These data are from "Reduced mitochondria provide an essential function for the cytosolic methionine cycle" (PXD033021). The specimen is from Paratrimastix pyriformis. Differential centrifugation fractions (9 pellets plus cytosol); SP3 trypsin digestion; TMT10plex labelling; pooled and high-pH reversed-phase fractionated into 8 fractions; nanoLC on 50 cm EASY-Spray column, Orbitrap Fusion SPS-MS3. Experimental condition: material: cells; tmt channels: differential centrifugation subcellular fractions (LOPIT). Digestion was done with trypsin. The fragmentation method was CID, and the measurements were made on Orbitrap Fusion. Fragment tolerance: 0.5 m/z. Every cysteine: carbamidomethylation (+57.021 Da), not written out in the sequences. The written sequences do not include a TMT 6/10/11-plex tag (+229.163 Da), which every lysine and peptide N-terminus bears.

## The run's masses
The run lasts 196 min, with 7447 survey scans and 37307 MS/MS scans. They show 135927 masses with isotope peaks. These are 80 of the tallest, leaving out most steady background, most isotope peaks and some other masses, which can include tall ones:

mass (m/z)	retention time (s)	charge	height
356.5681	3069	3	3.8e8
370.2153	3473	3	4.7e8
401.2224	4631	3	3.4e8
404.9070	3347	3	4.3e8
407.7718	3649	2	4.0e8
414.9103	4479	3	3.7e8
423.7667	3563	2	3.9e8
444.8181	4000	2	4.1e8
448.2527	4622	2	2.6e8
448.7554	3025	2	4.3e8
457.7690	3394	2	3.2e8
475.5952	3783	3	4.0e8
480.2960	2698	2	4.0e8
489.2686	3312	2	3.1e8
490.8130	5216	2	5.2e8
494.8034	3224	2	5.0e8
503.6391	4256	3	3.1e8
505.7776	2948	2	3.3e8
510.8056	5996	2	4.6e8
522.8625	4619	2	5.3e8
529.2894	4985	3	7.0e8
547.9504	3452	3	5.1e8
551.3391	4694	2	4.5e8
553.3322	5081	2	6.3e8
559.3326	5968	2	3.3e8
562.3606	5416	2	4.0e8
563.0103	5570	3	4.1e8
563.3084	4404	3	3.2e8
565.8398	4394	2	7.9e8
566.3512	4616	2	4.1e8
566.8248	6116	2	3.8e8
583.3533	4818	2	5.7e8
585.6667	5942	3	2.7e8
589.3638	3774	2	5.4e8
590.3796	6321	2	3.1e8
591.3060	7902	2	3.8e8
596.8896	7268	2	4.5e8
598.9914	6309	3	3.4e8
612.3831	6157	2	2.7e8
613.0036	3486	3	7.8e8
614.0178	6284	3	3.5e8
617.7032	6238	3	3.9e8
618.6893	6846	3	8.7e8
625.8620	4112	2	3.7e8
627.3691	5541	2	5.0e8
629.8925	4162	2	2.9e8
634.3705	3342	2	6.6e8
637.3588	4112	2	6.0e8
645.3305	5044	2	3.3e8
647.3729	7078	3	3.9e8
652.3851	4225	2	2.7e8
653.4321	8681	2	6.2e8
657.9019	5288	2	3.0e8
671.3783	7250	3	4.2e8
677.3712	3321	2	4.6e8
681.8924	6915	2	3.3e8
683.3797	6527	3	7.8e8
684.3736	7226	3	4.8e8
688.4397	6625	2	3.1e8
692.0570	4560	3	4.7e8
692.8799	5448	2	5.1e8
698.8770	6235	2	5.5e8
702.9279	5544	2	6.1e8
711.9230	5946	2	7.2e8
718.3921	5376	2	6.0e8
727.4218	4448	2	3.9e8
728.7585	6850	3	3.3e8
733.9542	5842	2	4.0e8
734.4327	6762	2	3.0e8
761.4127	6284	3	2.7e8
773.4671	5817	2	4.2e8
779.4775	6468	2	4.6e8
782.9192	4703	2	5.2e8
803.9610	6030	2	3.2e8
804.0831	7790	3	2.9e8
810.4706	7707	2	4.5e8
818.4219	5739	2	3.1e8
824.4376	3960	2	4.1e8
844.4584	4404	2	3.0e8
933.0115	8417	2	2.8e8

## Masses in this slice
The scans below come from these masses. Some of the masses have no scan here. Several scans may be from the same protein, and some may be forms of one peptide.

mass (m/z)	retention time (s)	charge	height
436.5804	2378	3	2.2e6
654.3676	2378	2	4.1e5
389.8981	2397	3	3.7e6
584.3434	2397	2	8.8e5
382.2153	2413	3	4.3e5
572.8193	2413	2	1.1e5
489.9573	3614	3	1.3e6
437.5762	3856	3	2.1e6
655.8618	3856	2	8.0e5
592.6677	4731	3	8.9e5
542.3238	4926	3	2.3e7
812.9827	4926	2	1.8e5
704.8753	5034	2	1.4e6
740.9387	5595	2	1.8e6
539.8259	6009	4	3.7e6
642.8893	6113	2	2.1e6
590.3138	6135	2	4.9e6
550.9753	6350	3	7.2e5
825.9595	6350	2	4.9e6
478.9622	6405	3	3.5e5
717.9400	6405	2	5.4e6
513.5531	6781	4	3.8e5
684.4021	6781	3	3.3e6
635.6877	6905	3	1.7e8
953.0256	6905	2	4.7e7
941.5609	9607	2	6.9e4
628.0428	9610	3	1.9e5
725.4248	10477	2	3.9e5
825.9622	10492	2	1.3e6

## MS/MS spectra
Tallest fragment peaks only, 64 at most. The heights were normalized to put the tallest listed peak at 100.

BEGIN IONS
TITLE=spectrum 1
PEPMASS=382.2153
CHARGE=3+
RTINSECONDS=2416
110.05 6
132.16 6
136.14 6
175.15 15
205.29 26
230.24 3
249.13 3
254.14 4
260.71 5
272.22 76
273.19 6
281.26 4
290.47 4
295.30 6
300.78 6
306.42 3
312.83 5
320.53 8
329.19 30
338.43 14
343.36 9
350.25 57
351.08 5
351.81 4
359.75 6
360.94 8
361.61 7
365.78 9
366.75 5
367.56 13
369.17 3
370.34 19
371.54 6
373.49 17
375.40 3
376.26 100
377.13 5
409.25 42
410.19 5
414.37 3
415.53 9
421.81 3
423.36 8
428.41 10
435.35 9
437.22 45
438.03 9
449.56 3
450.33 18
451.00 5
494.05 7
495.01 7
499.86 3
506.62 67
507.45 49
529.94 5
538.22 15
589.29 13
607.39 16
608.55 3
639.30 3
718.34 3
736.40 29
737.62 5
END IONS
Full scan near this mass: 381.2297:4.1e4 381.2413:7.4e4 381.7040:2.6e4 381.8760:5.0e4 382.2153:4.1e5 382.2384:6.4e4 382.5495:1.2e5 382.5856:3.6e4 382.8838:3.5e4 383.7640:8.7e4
Peak identities:
110.05	Imm-H
136.14	Imm-Y
175.15	y1
205.29	y3^2
272.22	y2
343.36	b1
376.26	precursor-H2O^3
409.25	y3
410.19	y3+i
428.41	b5-H2O^2
437.22	b5^2
538.22	y4
589.29	b3-H2O
607.39	b3
608.55	b3+i
639.30	y5
736.40	b4
Shortlist:
- LYTEHPR	99%
Source protein: V-type proton ATPase subunit H (PAPYR_4911, A0ABQ8UIR4)

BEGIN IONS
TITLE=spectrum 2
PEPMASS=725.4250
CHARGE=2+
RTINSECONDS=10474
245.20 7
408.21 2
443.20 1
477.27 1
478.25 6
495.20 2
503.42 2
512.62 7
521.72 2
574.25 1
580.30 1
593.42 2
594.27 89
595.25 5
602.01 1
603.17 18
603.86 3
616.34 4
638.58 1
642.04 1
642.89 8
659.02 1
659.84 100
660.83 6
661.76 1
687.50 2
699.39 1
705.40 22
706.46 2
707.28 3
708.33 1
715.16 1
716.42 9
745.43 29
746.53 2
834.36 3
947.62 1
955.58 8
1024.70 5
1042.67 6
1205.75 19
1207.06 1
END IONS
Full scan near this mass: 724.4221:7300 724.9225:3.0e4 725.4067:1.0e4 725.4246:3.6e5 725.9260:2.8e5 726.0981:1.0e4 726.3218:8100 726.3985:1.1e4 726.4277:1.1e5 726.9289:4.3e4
Peak identities:
245.20	y2
495.20	y4
503.42	b3
616.34	b4
705.40	y6
706.46	y6+i
716.42	precursor-H2O^2
745.43	b5
746.53	b5+i
834.36	y7
955.58	b7
1024.70	b8-H2O
1042.67	b8
1205.75	b9
Shortlist:
- TTALEPLSYLL	99%
Source protein: V-type proton ATPase subunit H (PAPYR_4911, A0ABQ8UIR4)

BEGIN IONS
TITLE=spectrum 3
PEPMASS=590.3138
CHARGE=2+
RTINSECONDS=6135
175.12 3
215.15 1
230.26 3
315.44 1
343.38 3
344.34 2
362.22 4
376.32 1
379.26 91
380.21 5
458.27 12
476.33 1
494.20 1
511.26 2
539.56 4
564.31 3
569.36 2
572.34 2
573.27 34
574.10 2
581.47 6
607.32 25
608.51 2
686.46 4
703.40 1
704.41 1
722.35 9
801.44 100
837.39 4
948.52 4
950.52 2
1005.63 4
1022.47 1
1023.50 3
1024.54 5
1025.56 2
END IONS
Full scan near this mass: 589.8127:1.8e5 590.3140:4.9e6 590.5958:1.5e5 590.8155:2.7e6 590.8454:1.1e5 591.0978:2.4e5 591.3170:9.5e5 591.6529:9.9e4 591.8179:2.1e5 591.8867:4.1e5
Peak identities:
175.12	y1
215.15	y2-NH3
343.38	b1
362.22	y3-NH3
379.26	y3
380.21	y3+i
458.27	b2
573.27	b3
574.10	b3+i
581.47	precursor-H2O^2
607.32	y5
608.51	y5+i
686.46	b4
704.41	y6-H2O
722.35	y6
801.44	b5
837.39	y7
948.52	b6
1005.63	b7
Shortlist:
- LDDIDFGR	99%
Source protein: peptidylprolyl isomerase (PAPYR_3419, A0ABQ8UMI2)

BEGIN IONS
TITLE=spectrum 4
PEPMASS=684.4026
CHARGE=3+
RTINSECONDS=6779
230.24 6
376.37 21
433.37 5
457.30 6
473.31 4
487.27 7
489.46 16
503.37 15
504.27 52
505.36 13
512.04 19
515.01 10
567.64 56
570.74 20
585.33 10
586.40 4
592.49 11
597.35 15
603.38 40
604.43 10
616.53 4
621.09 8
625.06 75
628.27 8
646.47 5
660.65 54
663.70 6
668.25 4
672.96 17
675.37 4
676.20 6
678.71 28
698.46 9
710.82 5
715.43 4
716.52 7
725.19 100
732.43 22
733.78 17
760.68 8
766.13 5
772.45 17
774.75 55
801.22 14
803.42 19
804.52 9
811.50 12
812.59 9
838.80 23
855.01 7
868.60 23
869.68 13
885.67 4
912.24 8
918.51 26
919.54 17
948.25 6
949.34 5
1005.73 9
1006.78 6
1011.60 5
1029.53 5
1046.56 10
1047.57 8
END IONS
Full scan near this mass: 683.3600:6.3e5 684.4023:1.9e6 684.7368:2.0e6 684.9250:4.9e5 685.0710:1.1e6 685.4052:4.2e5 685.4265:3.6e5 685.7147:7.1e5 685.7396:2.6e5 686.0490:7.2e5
Peak identities:
376.37	y1
487.27	y2-NH3
503.37	b7^2
504.27	y2
505.36	y2+i
567.64	b8^2
585.33	b3
592.49	y8^2
603.38	y3
604.43	y3+i
621.09	y9^2
625.06	b9^2
660.65	b10^2
678.71	precursor-H2O^3
698.46	b4
715.43	y4-NH3
725.19	b11^2
732.43	y4
733.78	y11^2
774.75	b12^2
803.42	y5
804.52	y5+i
811.50	b5
838.80	b13^2
855.01	y13^2
868.60	b6
869.68	b6+i
918.51	y6
919.54	y6+i
1005.73	b7
1006.78	b7+i
1029.53	y7-NH3
1046.56	y7
1047.57	y7+i
Shortlist:
- ILELLGHQDAEVQK	99%
Source protein: V-type proton ATPase subunit H (PAPYR_4911, A0ABQ8UIR4)

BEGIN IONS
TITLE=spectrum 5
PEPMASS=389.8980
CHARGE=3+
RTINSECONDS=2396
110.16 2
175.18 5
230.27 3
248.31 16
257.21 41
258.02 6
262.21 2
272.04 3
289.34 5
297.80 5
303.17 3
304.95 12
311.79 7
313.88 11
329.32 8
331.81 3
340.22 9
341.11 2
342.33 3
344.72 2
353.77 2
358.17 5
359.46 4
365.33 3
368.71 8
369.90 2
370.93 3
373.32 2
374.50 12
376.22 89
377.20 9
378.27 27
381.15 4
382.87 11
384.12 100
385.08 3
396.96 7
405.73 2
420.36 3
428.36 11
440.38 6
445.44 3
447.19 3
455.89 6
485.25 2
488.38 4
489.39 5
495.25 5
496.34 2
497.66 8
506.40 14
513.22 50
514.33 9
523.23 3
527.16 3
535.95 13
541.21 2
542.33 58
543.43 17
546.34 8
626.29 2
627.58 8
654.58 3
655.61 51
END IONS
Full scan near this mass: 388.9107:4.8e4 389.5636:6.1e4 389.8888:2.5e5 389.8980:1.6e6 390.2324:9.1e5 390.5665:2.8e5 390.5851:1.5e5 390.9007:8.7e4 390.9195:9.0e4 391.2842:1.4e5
Peak identities:
175.18	y1
248.31	y4-H2O^2
257.21	y4^2
289.34	y2
313.88	y5^2
329.32	b1
358.17	y3-H2O
376.22	y3
377.20	y3+i
384.12	precursor-H2O^3
420.36	y7^2
428.36	b2
440.38	b6^2
497.66	b7^2
513.22	y4
514.33	y4+i
542.33	b3
543.43	b3+i
626.29	y5
655.61	b4
Shortlist:
- VVNIHSNR	99%
Source protein: peptidylprolyl isomerase (PAPYR_3419, A0ABQ8UMI2)

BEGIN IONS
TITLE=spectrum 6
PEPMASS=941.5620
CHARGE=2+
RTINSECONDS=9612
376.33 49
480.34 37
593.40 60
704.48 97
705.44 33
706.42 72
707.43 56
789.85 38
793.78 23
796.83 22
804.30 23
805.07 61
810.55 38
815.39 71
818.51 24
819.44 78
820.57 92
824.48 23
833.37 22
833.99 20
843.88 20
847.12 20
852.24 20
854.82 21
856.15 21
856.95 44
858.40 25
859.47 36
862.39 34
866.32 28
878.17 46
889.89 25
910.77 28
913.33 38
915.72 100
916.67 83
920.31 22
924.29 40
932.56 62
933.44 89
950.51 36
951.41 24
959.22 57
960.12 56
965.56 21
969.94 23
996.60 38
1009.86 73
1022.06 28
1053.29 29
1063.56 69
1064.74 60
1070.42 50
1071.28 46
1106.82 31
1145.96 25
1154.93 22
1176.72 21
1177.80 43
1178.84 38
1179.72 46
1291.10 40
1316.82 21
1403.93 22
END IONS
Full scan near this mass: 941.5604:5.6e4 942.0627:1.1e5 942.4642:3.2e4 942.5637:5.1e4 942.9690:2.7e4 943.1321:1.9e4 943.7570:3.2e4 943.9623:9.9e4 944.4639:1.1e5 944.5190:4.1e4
Peak identities:
376.33	y1
480.34	b2
593.40	b3
704.48	y4
705.44	y4+i
706.42	b4
819.44	y5
950.51	b6
951.41	b6+i
1063.56	y7
1176.72	y8
Shortlist:
- SYLLLMIDNTLK	99%
Source protein: V-type proton ATPase subunit H (PAPYR_4911, A0ABQ8UIR4)

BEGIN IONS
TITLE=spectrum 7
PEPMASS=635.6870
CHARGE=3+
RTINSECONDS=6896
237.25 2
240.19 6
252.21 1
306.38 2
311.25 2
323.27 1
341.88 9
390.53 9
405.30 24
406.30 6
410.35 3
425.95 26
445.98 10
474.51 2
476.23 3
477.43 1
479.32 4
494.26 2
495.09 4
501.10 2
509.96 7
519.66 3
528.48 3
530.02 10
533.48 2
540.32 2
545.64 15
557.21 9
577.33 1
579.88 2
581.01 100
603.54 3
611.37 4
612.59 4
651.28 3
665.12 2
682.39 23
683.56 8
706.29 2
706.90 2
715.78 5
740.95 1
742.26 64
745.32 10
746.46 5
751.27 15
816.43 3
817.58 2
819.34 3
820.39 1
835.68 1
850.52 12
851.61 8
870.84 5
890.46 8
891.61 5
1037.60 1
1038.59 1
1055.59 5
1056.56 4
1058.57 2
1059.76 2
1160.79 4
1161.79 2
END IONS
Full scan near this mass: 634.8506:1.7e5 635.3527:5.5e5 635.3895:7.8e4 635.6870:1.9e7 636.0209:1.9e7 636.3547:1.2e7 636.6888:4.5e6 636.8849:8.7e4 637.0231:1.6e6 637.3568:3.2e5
Peak identities:
341.88	b6^2
390.53	b7^2
405.30	y4
406.30	y4+i
425.95	b8^2
476.23	y5
509.96	b10^2
540.32	b4
545.64	b11^2
577.33	y6
581.01	b12^2
611.37	b5
665.12	b14^2
682.39	b6
683.56	b6+i
742.26	b16-H2O^2
745.32	y8
746.46	y8+i
751.27	b16^2
816.43	y9
817.58	y9+i
850.52	b8
851.61	b8+i
1055.59	y12
1056.56	y12+i
1160.79	b12
1161.79	b12+i
Shortlist:
- APAAAAPAPAAAPATAPAAF	90%
Source protein: peptidylprolyl isomerase (PAPYR_3419, A0ABQ8UMI2)

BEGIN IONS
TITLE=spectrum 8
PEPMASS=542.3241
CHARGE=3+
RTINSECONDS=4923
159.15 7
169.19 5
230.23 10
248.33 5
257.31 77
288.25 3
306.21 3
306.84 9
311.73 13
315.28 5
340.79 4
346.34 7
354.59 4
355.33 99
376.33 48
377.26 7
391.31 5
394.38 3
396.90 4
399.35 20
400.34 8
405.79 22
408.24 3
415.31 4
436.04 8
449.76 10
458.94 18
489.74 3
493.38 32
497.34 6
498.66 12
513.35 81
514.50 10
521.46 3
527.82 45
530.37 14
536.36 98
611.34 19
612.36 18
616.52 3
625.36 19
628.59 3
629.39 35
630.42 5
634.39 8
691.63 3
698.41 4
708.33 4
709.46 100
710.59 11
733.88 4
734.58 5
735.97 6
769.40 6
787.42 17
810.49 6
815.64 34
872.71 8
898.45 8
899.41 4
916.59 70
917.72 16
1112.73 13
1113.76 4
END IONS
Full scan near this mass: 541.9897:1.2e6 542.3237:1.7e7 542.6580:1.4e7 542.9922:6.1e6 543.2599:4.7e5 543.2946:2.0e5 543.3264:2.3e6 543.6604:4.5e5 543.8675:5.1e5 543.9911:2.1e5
Peak identities:
159.15	Imm-W
257.31	y2^2
306.84	y3^2
355.33	y4^2
376.33	y1
377.26	y1+i
396.90	y5-H2O^2
399.35	b5-H2O^2
405.79	y5^2
408.24	b5^2
415.31	b2
449.76	b6-H2O^2
458.94	b6^2
498.66	y6^2 or b7-H2O^2
513.35	y2
514.50	y2+i
536.36	precursor-H2O^3
611.34	b4-H2O
616.52	b9-H2O^2
625.36	b9^2
629.39	b4
630.42	b4+i
709.46	y4
710.59	y4+i
810.49	y5
916.59	b6
917.72	b6+i
1112.73	b8
1113.76	b8+i
Shortlist:
- GQLTWTPVHK	99%
Source protein: V-type proton ATPase subunit H (PAPYR_4911, A0ABQ8UIR4)

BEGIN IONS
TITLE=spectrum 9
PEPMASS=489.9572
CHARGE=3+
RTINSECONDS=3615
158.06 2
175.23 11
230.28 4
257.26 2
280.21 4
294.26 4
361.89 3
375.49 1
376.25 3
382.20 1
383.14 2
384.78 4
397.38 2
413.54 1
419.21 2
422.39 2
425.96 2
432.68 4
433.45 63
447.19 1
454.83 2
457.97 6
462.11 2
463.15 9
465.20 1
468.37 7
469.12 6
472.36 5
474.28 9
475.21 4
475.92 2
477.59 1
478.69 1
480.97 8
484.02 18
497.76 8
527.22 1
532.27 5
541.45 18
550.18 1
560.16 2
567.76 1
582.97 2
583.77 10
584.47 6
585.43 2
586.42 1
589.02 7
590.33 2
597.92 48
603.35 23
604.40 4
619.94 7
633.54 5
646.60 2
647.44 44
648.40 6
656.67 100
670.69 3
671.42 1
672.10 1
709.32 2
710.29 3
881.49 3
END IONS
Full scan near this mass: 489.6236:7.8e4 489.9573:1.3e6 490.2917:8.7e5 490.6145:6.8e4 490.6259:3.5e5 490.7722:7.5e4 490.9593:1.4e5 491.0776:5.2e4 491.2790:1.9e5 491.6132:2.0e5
Peak identities:
158.06	y1-NH3
175.23	y1
433.45	b3^2
474.28	y4
484.02	precursor-H2O^3
497.76	b4^2
541.45	b5^2
597.92	b6^2
603.35	y5
604.40	y5+i
647.44	b7^2
881.49	y7
Shortlist:
- KYDESLVR	95%
Source protein: peptidylprolyl isomerase (PAPYR_3419, A0ABQ8UMI2)

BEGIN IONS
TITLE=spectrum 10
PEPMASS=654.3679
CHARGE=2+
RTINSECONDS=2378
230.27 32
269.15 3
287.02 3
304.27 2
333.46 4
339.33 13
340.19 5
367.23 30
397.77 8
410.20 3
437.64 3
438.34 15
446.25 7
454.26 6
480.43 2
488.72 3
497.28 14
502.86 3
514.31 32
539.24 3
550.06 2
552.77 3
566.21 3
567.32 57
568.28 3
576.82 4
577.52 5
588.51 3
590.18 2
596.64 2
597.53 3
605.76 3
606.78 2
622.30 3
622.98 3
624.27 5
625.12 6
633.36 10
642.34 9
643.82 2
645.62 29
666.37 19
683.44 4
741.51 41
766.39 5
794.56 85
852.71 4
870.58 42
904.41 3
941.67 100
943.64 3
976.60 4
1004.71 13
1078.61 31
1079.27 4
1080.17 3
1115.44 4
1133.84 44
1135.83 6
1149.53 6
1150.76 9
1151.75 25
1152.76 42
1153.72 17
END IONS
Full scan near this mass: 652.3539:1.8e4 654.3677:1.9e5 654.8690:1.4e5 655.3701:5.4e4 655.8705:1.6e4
Peak identities:
304.27	y2
339.33	a1
367.23	b1
410.20	a2
438.34	b2
497.28	y4-NH3
514.31	y4
539.24	a3
567.32	b3
568.28	b3+i
642.34	y5
645.62	precursor-H2O^2
666.37	b4
741.51	y6
794.56	b5
870.58	y7
941.67	y8
1004.71	b7
1133.84	b8
Shortlist:
- HAEVQPIER	99%
Source protein: peptidylprolyl isomerase (PAPYR_3419, A0ABQ8UMI2)

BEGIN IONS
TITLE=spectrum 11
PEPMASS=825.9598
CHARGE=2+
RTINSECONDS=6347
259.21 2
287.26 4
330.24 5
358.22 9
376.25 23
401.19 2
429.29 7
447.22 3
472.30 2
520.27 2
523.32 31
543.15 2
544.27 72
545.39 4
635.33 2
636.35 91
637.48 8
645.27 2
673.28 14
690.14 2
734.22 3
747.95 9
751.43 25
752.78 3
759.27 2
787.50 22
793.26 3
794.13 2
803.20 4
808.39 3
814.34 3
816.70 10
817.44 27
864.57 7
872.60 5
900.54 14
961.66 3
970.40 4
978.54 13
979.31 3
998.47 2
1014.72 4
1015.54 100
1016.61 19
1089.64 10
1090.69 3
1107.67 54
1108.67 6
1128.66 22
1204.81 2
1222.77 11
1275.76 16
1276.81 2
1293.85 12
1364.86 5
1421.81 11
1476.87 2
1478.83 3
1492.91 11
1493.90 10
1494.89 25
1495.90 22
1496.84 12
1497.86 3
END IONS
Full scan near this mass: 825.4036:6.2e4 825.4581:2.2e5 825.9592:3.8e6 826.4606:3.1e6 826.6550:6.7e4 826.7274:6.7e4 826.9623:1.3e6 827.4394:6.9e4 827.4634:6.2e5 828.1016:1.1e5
Peak identities:
259.21	a1
287.26	b1
330.24	a2
358.22	b2
376.25	y1
401.19	a3
429.29	b3
523.32	y2
544.27	b4
545.39	b4+i
636.35	y3
637.48	y3+i
673.28	b5
751.43	y4
787.50	b6
864.57	y5
872.60	a7
900.54	b7
961.66	y6-NH3
978.54	y6
998.47	b8-NH3
1015.54	b8
1016.61	b8+i
1089.64	y7-H2O
1107.67	y7
1108.67	y7+i
1128.66	b9
1204.81	y8-H2O
1222.77	y8
1275.76	b10
1293.85	y9
1364.86	y10
Shortlist:
- GAADENIDIFK	99%
Source protein: protein disulfide-isomerase (PAPYR_3746, A0ABQ8ULF6)

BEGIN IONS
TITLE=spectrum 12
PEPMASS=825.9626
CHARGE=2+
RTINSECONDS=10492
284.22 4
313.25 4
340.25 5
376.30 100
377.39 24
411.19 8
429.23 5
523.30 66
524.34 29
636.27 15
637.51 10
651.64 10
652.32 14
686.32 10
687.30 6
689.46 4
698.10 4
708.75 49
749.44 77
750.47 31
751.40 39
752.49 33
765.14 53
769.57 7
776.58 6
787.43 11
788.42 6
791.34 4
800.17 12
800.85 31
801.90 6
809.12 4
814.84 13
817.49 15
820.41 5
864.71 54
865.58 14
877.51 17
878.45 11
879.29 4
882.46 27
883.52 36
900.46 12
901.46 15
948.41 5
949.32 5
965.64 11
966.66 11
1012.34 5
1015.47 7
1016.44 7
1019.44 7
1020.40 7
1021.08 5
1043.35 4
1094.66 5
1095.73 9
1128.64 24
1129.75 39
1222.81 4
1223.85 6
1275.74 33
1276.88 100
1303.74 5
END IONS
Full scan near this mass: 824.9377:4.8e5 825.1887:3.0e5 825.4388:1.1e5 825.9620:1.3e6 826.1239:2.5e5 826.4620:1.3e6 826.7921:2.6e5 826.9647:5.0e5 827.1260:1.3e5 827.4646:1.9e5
Same precursor as scan 11, but 69 min later. The peaks in common include that scan's b9, b10, y1, y2, y3, y4, y5 and y8.
Peak identities:
340.25	b2-H2O
376.30	y1
377.39	y1+i
411.19	b3-H2O
429.23	b3
523.30	y2
524.34	y2+i
636.27	y3
751.40	y4
769.57	b6-H2O
787.43	b6
788.42	b6+i
864.71	y5
865.58	y5+i
882.46	b7-H2O
900.46	b7
1015.47	b8
1128.64	b9
1222.81	y8
1275.74	b10
Shortlist:
- GAADENIDIFK	90%
Source protein: protein disulfide-isomerase (PAPYR_3746, A0ABQ8ULF6)

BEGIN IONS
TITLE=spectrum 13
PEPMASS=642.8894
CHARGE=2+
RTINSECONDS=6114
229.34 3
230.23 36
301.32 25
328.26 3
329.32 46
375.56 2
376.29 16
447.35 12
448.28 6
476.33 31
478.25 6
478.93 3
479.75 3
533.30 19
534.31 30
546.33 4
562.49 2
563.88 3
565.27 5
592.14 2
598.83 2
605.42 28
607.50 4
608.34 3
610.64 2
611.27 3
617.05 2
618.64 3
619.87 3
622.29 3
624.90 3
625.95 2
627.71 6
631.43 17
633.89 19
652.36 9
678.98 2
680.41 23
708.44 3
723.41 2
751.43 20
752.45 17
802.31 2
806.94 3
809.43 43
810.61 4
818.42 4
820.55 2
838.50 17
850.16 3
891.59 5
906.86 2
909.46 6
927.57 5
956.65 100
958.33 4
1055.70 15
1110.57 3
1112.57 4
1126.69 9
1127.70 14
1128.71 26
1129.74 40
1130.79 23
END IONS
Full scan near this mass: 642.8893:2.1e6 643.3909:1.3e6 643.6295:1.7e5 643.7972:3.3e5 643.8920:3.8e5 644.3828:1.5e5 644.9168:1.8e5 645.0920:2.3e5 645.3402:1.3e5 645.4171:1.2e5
Peak identities:
301.32	a1
329.32	b1
376.29	y1
447.35	y2
476.33	b2
478.93	y7^2
533.30	b3
534.31	y3
605.42	y4
633.89	precursor-H2O^2
680.41	b4
723.41	a5
751.43	b5
752.45	y5
809.43	y6
810.61	y6+i
820.55	b6-H2O
838.50	b6
891.59	b7-H2O
909.46	b7
956.65	y7
Shortlist:
- VFGFASAK	99%
Source protein: peptidylprolyl isomerase (PAPYR_3419, A0ABQ8UMI2)

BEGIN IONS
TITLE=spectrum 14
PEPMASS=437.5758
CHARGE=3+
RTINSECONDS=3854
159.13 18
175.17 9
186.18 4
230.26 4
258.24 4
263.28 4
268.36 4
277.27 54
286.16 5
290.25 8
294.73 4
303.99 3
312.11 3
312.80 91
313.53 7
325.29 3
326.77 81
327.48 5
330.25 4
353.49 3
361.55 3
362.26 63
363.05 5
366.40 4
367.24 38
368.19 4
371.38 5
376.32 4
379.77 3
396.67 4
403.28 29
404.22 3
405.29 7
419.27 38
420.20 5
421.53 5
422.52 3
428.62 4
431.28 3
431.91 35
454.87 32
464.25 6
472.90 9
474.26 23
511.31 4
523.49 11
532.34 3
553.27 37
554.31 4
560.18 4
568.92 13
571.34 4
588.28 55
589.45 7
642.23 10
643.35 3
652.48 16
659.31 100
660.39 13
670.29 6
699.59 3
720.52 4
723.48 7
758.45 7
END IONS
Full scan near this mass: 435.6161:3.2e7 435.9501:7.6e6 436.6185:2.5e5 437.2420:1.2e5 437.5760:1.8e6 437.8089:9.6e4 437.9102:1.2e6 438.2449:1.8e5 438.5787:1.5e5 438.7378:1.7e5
Peak identities:
159.13	Imm-W
175.17	y1
277.27	b2^2
290.25	y2
294.73	y5^2
326.77	b3^2
330.25	y6^2
362.26	b4^2
367.24	b1
368.19	b1+i
379.77	y7^2
403.28	y3
404.22	y3+i
419.27	b5^2
431.91	precursor-H2O^3
454.87	b6^2
472.90	y8^2
474.26	y4
511.31	b7^2
553.27	b2
554.31	b2+i
568.92	b8^2
588.28	y5
589.45	y5+i
652.48	b3
659.31	y6
660.39	y6+i
723.48	b4
758.45	y7
Shortlist:
- HWVANALDR	99%
Source protein: peptidylprolyl isomerase (PAPYR_3419, A0ABQ8UMI2)

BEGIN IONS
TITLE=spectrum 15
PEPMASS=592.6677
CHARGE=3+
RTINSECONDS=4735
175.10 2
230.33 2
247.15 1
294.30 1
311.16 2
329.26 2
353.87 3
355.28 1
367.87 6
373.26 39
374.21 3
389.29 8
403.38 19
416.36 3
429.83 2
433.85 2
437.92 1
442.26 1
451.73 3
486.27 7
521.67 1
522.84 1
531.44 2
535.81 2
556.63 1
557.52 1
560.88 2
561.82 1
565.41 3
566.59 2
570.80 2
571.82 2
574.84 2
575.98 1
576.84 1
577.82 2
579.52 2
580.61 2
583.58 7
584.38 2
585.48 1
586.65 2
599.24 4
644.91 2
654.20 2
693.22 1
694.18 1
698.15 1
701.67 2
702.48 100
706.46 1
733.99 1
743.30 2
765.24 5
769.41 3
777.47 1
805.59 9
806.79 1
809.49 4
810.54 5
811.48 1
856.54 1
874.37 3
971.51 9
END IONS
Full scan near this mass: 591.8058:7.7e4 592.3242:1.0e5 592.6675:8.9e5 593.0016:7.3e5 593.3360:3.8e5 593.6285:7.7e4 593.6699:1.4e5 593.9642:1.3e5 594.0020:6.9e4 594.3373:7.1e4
Peak identities:
353.87	y6^2
367.87	b2^2
373.26	y3
374.21	y3+i
389.29	y7^2
403.38	b3^2
451.73	b4^2
486.27	y9^2
535.81	b6^2
579.52	b7^2
702.48	b9^2
805.59	b3
874.37	y8
971.51	y9
Shortlist:
- KFAPPASMDPTR	99%
Source protein: protein disulfide-isomerase (PAPYR_3746, A0ABQ8ULF6)

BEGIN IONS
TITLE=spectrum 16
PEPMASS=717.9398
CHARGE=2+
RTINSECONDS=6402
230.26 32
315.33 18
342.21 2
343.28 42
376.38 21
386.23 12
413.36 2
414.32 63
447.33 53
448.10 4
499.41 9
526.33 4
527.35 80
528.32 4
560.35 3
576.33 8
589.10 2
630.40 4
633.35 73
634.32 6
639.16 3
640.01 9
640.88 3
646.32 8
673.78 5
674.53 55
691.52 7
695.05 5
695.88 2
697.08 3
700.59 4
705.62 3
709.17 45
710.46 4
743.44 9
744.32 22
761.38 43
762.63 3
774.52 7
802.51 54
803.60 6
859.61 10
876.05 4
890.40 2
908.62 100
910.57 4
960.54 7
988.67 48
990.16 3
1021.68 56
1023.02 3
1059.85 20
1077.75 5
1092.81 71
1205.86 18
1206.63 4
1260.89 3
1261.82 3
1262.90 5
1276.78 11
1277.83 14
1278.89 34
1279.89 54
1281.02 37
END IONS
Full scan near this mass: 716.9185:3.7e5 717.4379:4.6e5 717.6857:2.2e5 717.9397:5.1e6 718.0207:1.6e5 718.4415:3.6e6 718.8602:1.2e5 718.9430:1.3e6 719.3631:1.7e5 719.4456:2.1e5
Peak identities:
315.33	a1
343.28	b1
376.38	y1
386.23	a2
414.32	b2
447.33	y2
499.41	a3
527.35	b3
528.32	b3+i
576.33	y3
633.35	y4
634.32	y4+i
674.53	b4
709.17	precursor-H2O^2
743.44	y5-H2O
761.38	y5
774.52	a5
802.51	b5
803.60	b5+i
859.61	b6
908.62	y6
988.67	b7
1021.68	y7
1059.85	b8
1092.81	y8
Shortlist:
- LALFQGEAK	99%
Source protein: peptidylprolyl isomerase (PAPYR_3419, A0ABQ8UMI2)

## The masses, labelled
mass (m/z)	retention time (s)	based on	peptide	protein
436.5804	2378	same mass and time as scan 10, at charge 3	HAEVQPIER	peptidylprolyl isomerase (A0ABQ8UMI2)
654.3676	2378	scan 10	HAEVQPIER	peptidylprolyl isomerase (A0ABQ8UMI2)
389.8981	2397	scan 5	VVNIHSNR	peptidylprolyl isomerase (A0ABQ8UMI2)
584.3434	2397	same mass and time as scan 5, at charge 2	VVNIHSNR	peptidylprolyl isomerase (A0ABQ8UMI2)
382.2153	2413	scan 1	LYTEHPR	V-type proton ATPase subunit H (A0ABQ8UIR4)
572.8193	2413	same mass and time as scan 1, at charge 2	LYTEHPR	V-type proton ATPase subunit H (A0ABQ8UIR4)
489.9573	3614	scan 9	KYDESLVR	peptidylprolyl isomerase (A0ABQ8UMI2)
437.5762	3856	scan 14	HWVANALDR	peptidylprolyl isomerase (A0ABQ8UMI2)
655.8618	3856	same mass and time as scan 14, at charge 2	HWVANALDR	peptidylprolyl isomerase (A0ABQ8UMI2)
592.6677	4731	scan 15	KFAPPASMDPTR	protein disulfide-isomerase (A0ABQ8ULF6)
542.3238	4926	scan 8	GQLTWTPVHK	V-type proton ATPase subunit H (A0ABQ8UIR4)
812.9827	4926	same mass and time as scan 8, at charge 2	GQLTWTPVHK	V-type proton ATPase subunit H (A0ABQ8UIR4)
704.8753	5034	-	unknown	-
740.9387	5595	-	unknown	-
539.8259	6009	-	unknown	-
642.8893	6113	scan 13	VFGFASAK	peptidylprolyl isomerase (A0ABQ8UMI2)
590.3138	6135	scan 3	LDDIDFGR	peptidylprolyl isomerase (A0ABQ8UMI2)
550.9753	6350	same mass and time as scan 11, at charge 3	GAADENIDIFK	protein disulfide-isomerase (A0ABQ8ULF6)
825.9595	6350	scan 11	GAADENIDIFK	protein disulfide-isomerase (A0ABQ8ULF6)
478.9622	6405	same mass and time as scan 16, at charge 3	LALFQGEAK	peptidylprolyl isomerase (A0ABQ8UMI2)
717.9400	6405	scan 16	LALFQGEAK	peptidylprolyl isomerase (A0ABQ8UMI2)
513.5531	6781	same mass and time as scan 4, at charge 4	ILELLGHQDAEVQK	V-type proton ATPase subunit H (A0ABQ8UIR4)
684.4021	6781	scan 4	ILELLGHQDAEVQK	V-type proton ATPase subunit H (A0ABQ8UIR4)
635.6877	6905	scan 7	APAAAAPAPAAAPATAPAAF	peptidylprolyl isomerase (A0ABQ8UMI2)
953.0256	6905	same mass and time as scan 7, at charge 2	APAAAAPAPAAAPATAPAAF	peptidylprolyl isomerase (A0ABQ8UMI2)
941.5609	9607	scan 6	SYLLLMIDNTLK	V-type proton ATPase subunit H (A0ABQ8UIR4)
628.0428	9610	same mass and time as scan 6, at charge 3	SYLLLMIDNTLK	V-type proton ATPase subunit H (A0ABQ8UIR4)
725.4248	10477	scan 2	TTALEPLSYLL	V-type proton ATPase subunit H (A0ABQ8UIR4)
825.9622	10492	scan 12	GAADENIDIFK	protein disulfide-isomerase (A0ABQ8ULF6)

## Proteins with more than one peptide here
- Scans 1, 2, 4, 6 and 8: 5 peptides of V-type proton ATPase subunit H (PAPYR_4911, A0ABQ8UIR4). These scans cover residues 78-96, 335-344, 371-377 and 409-422 of its 478 residues.
- Scans 3, 5, 7, 9, 10, 13, 14 and 16: 8 peptides of peptidylprolyl isomerase (PAPYR_3419, A0ABQ8UMI2). These scans cover residues 6-14, 341-349, 353-360, 364-371, 385-392, 427-434, 451-459 and 874-893 of its 893 residues.
- Scans 11, 12 and 15: 2 peptides of protein disulfide-isomerase (PAPYR_3746, A0ABQ8ULF6). These scans cover residues 152-162 and 286-297 of its 682 residues.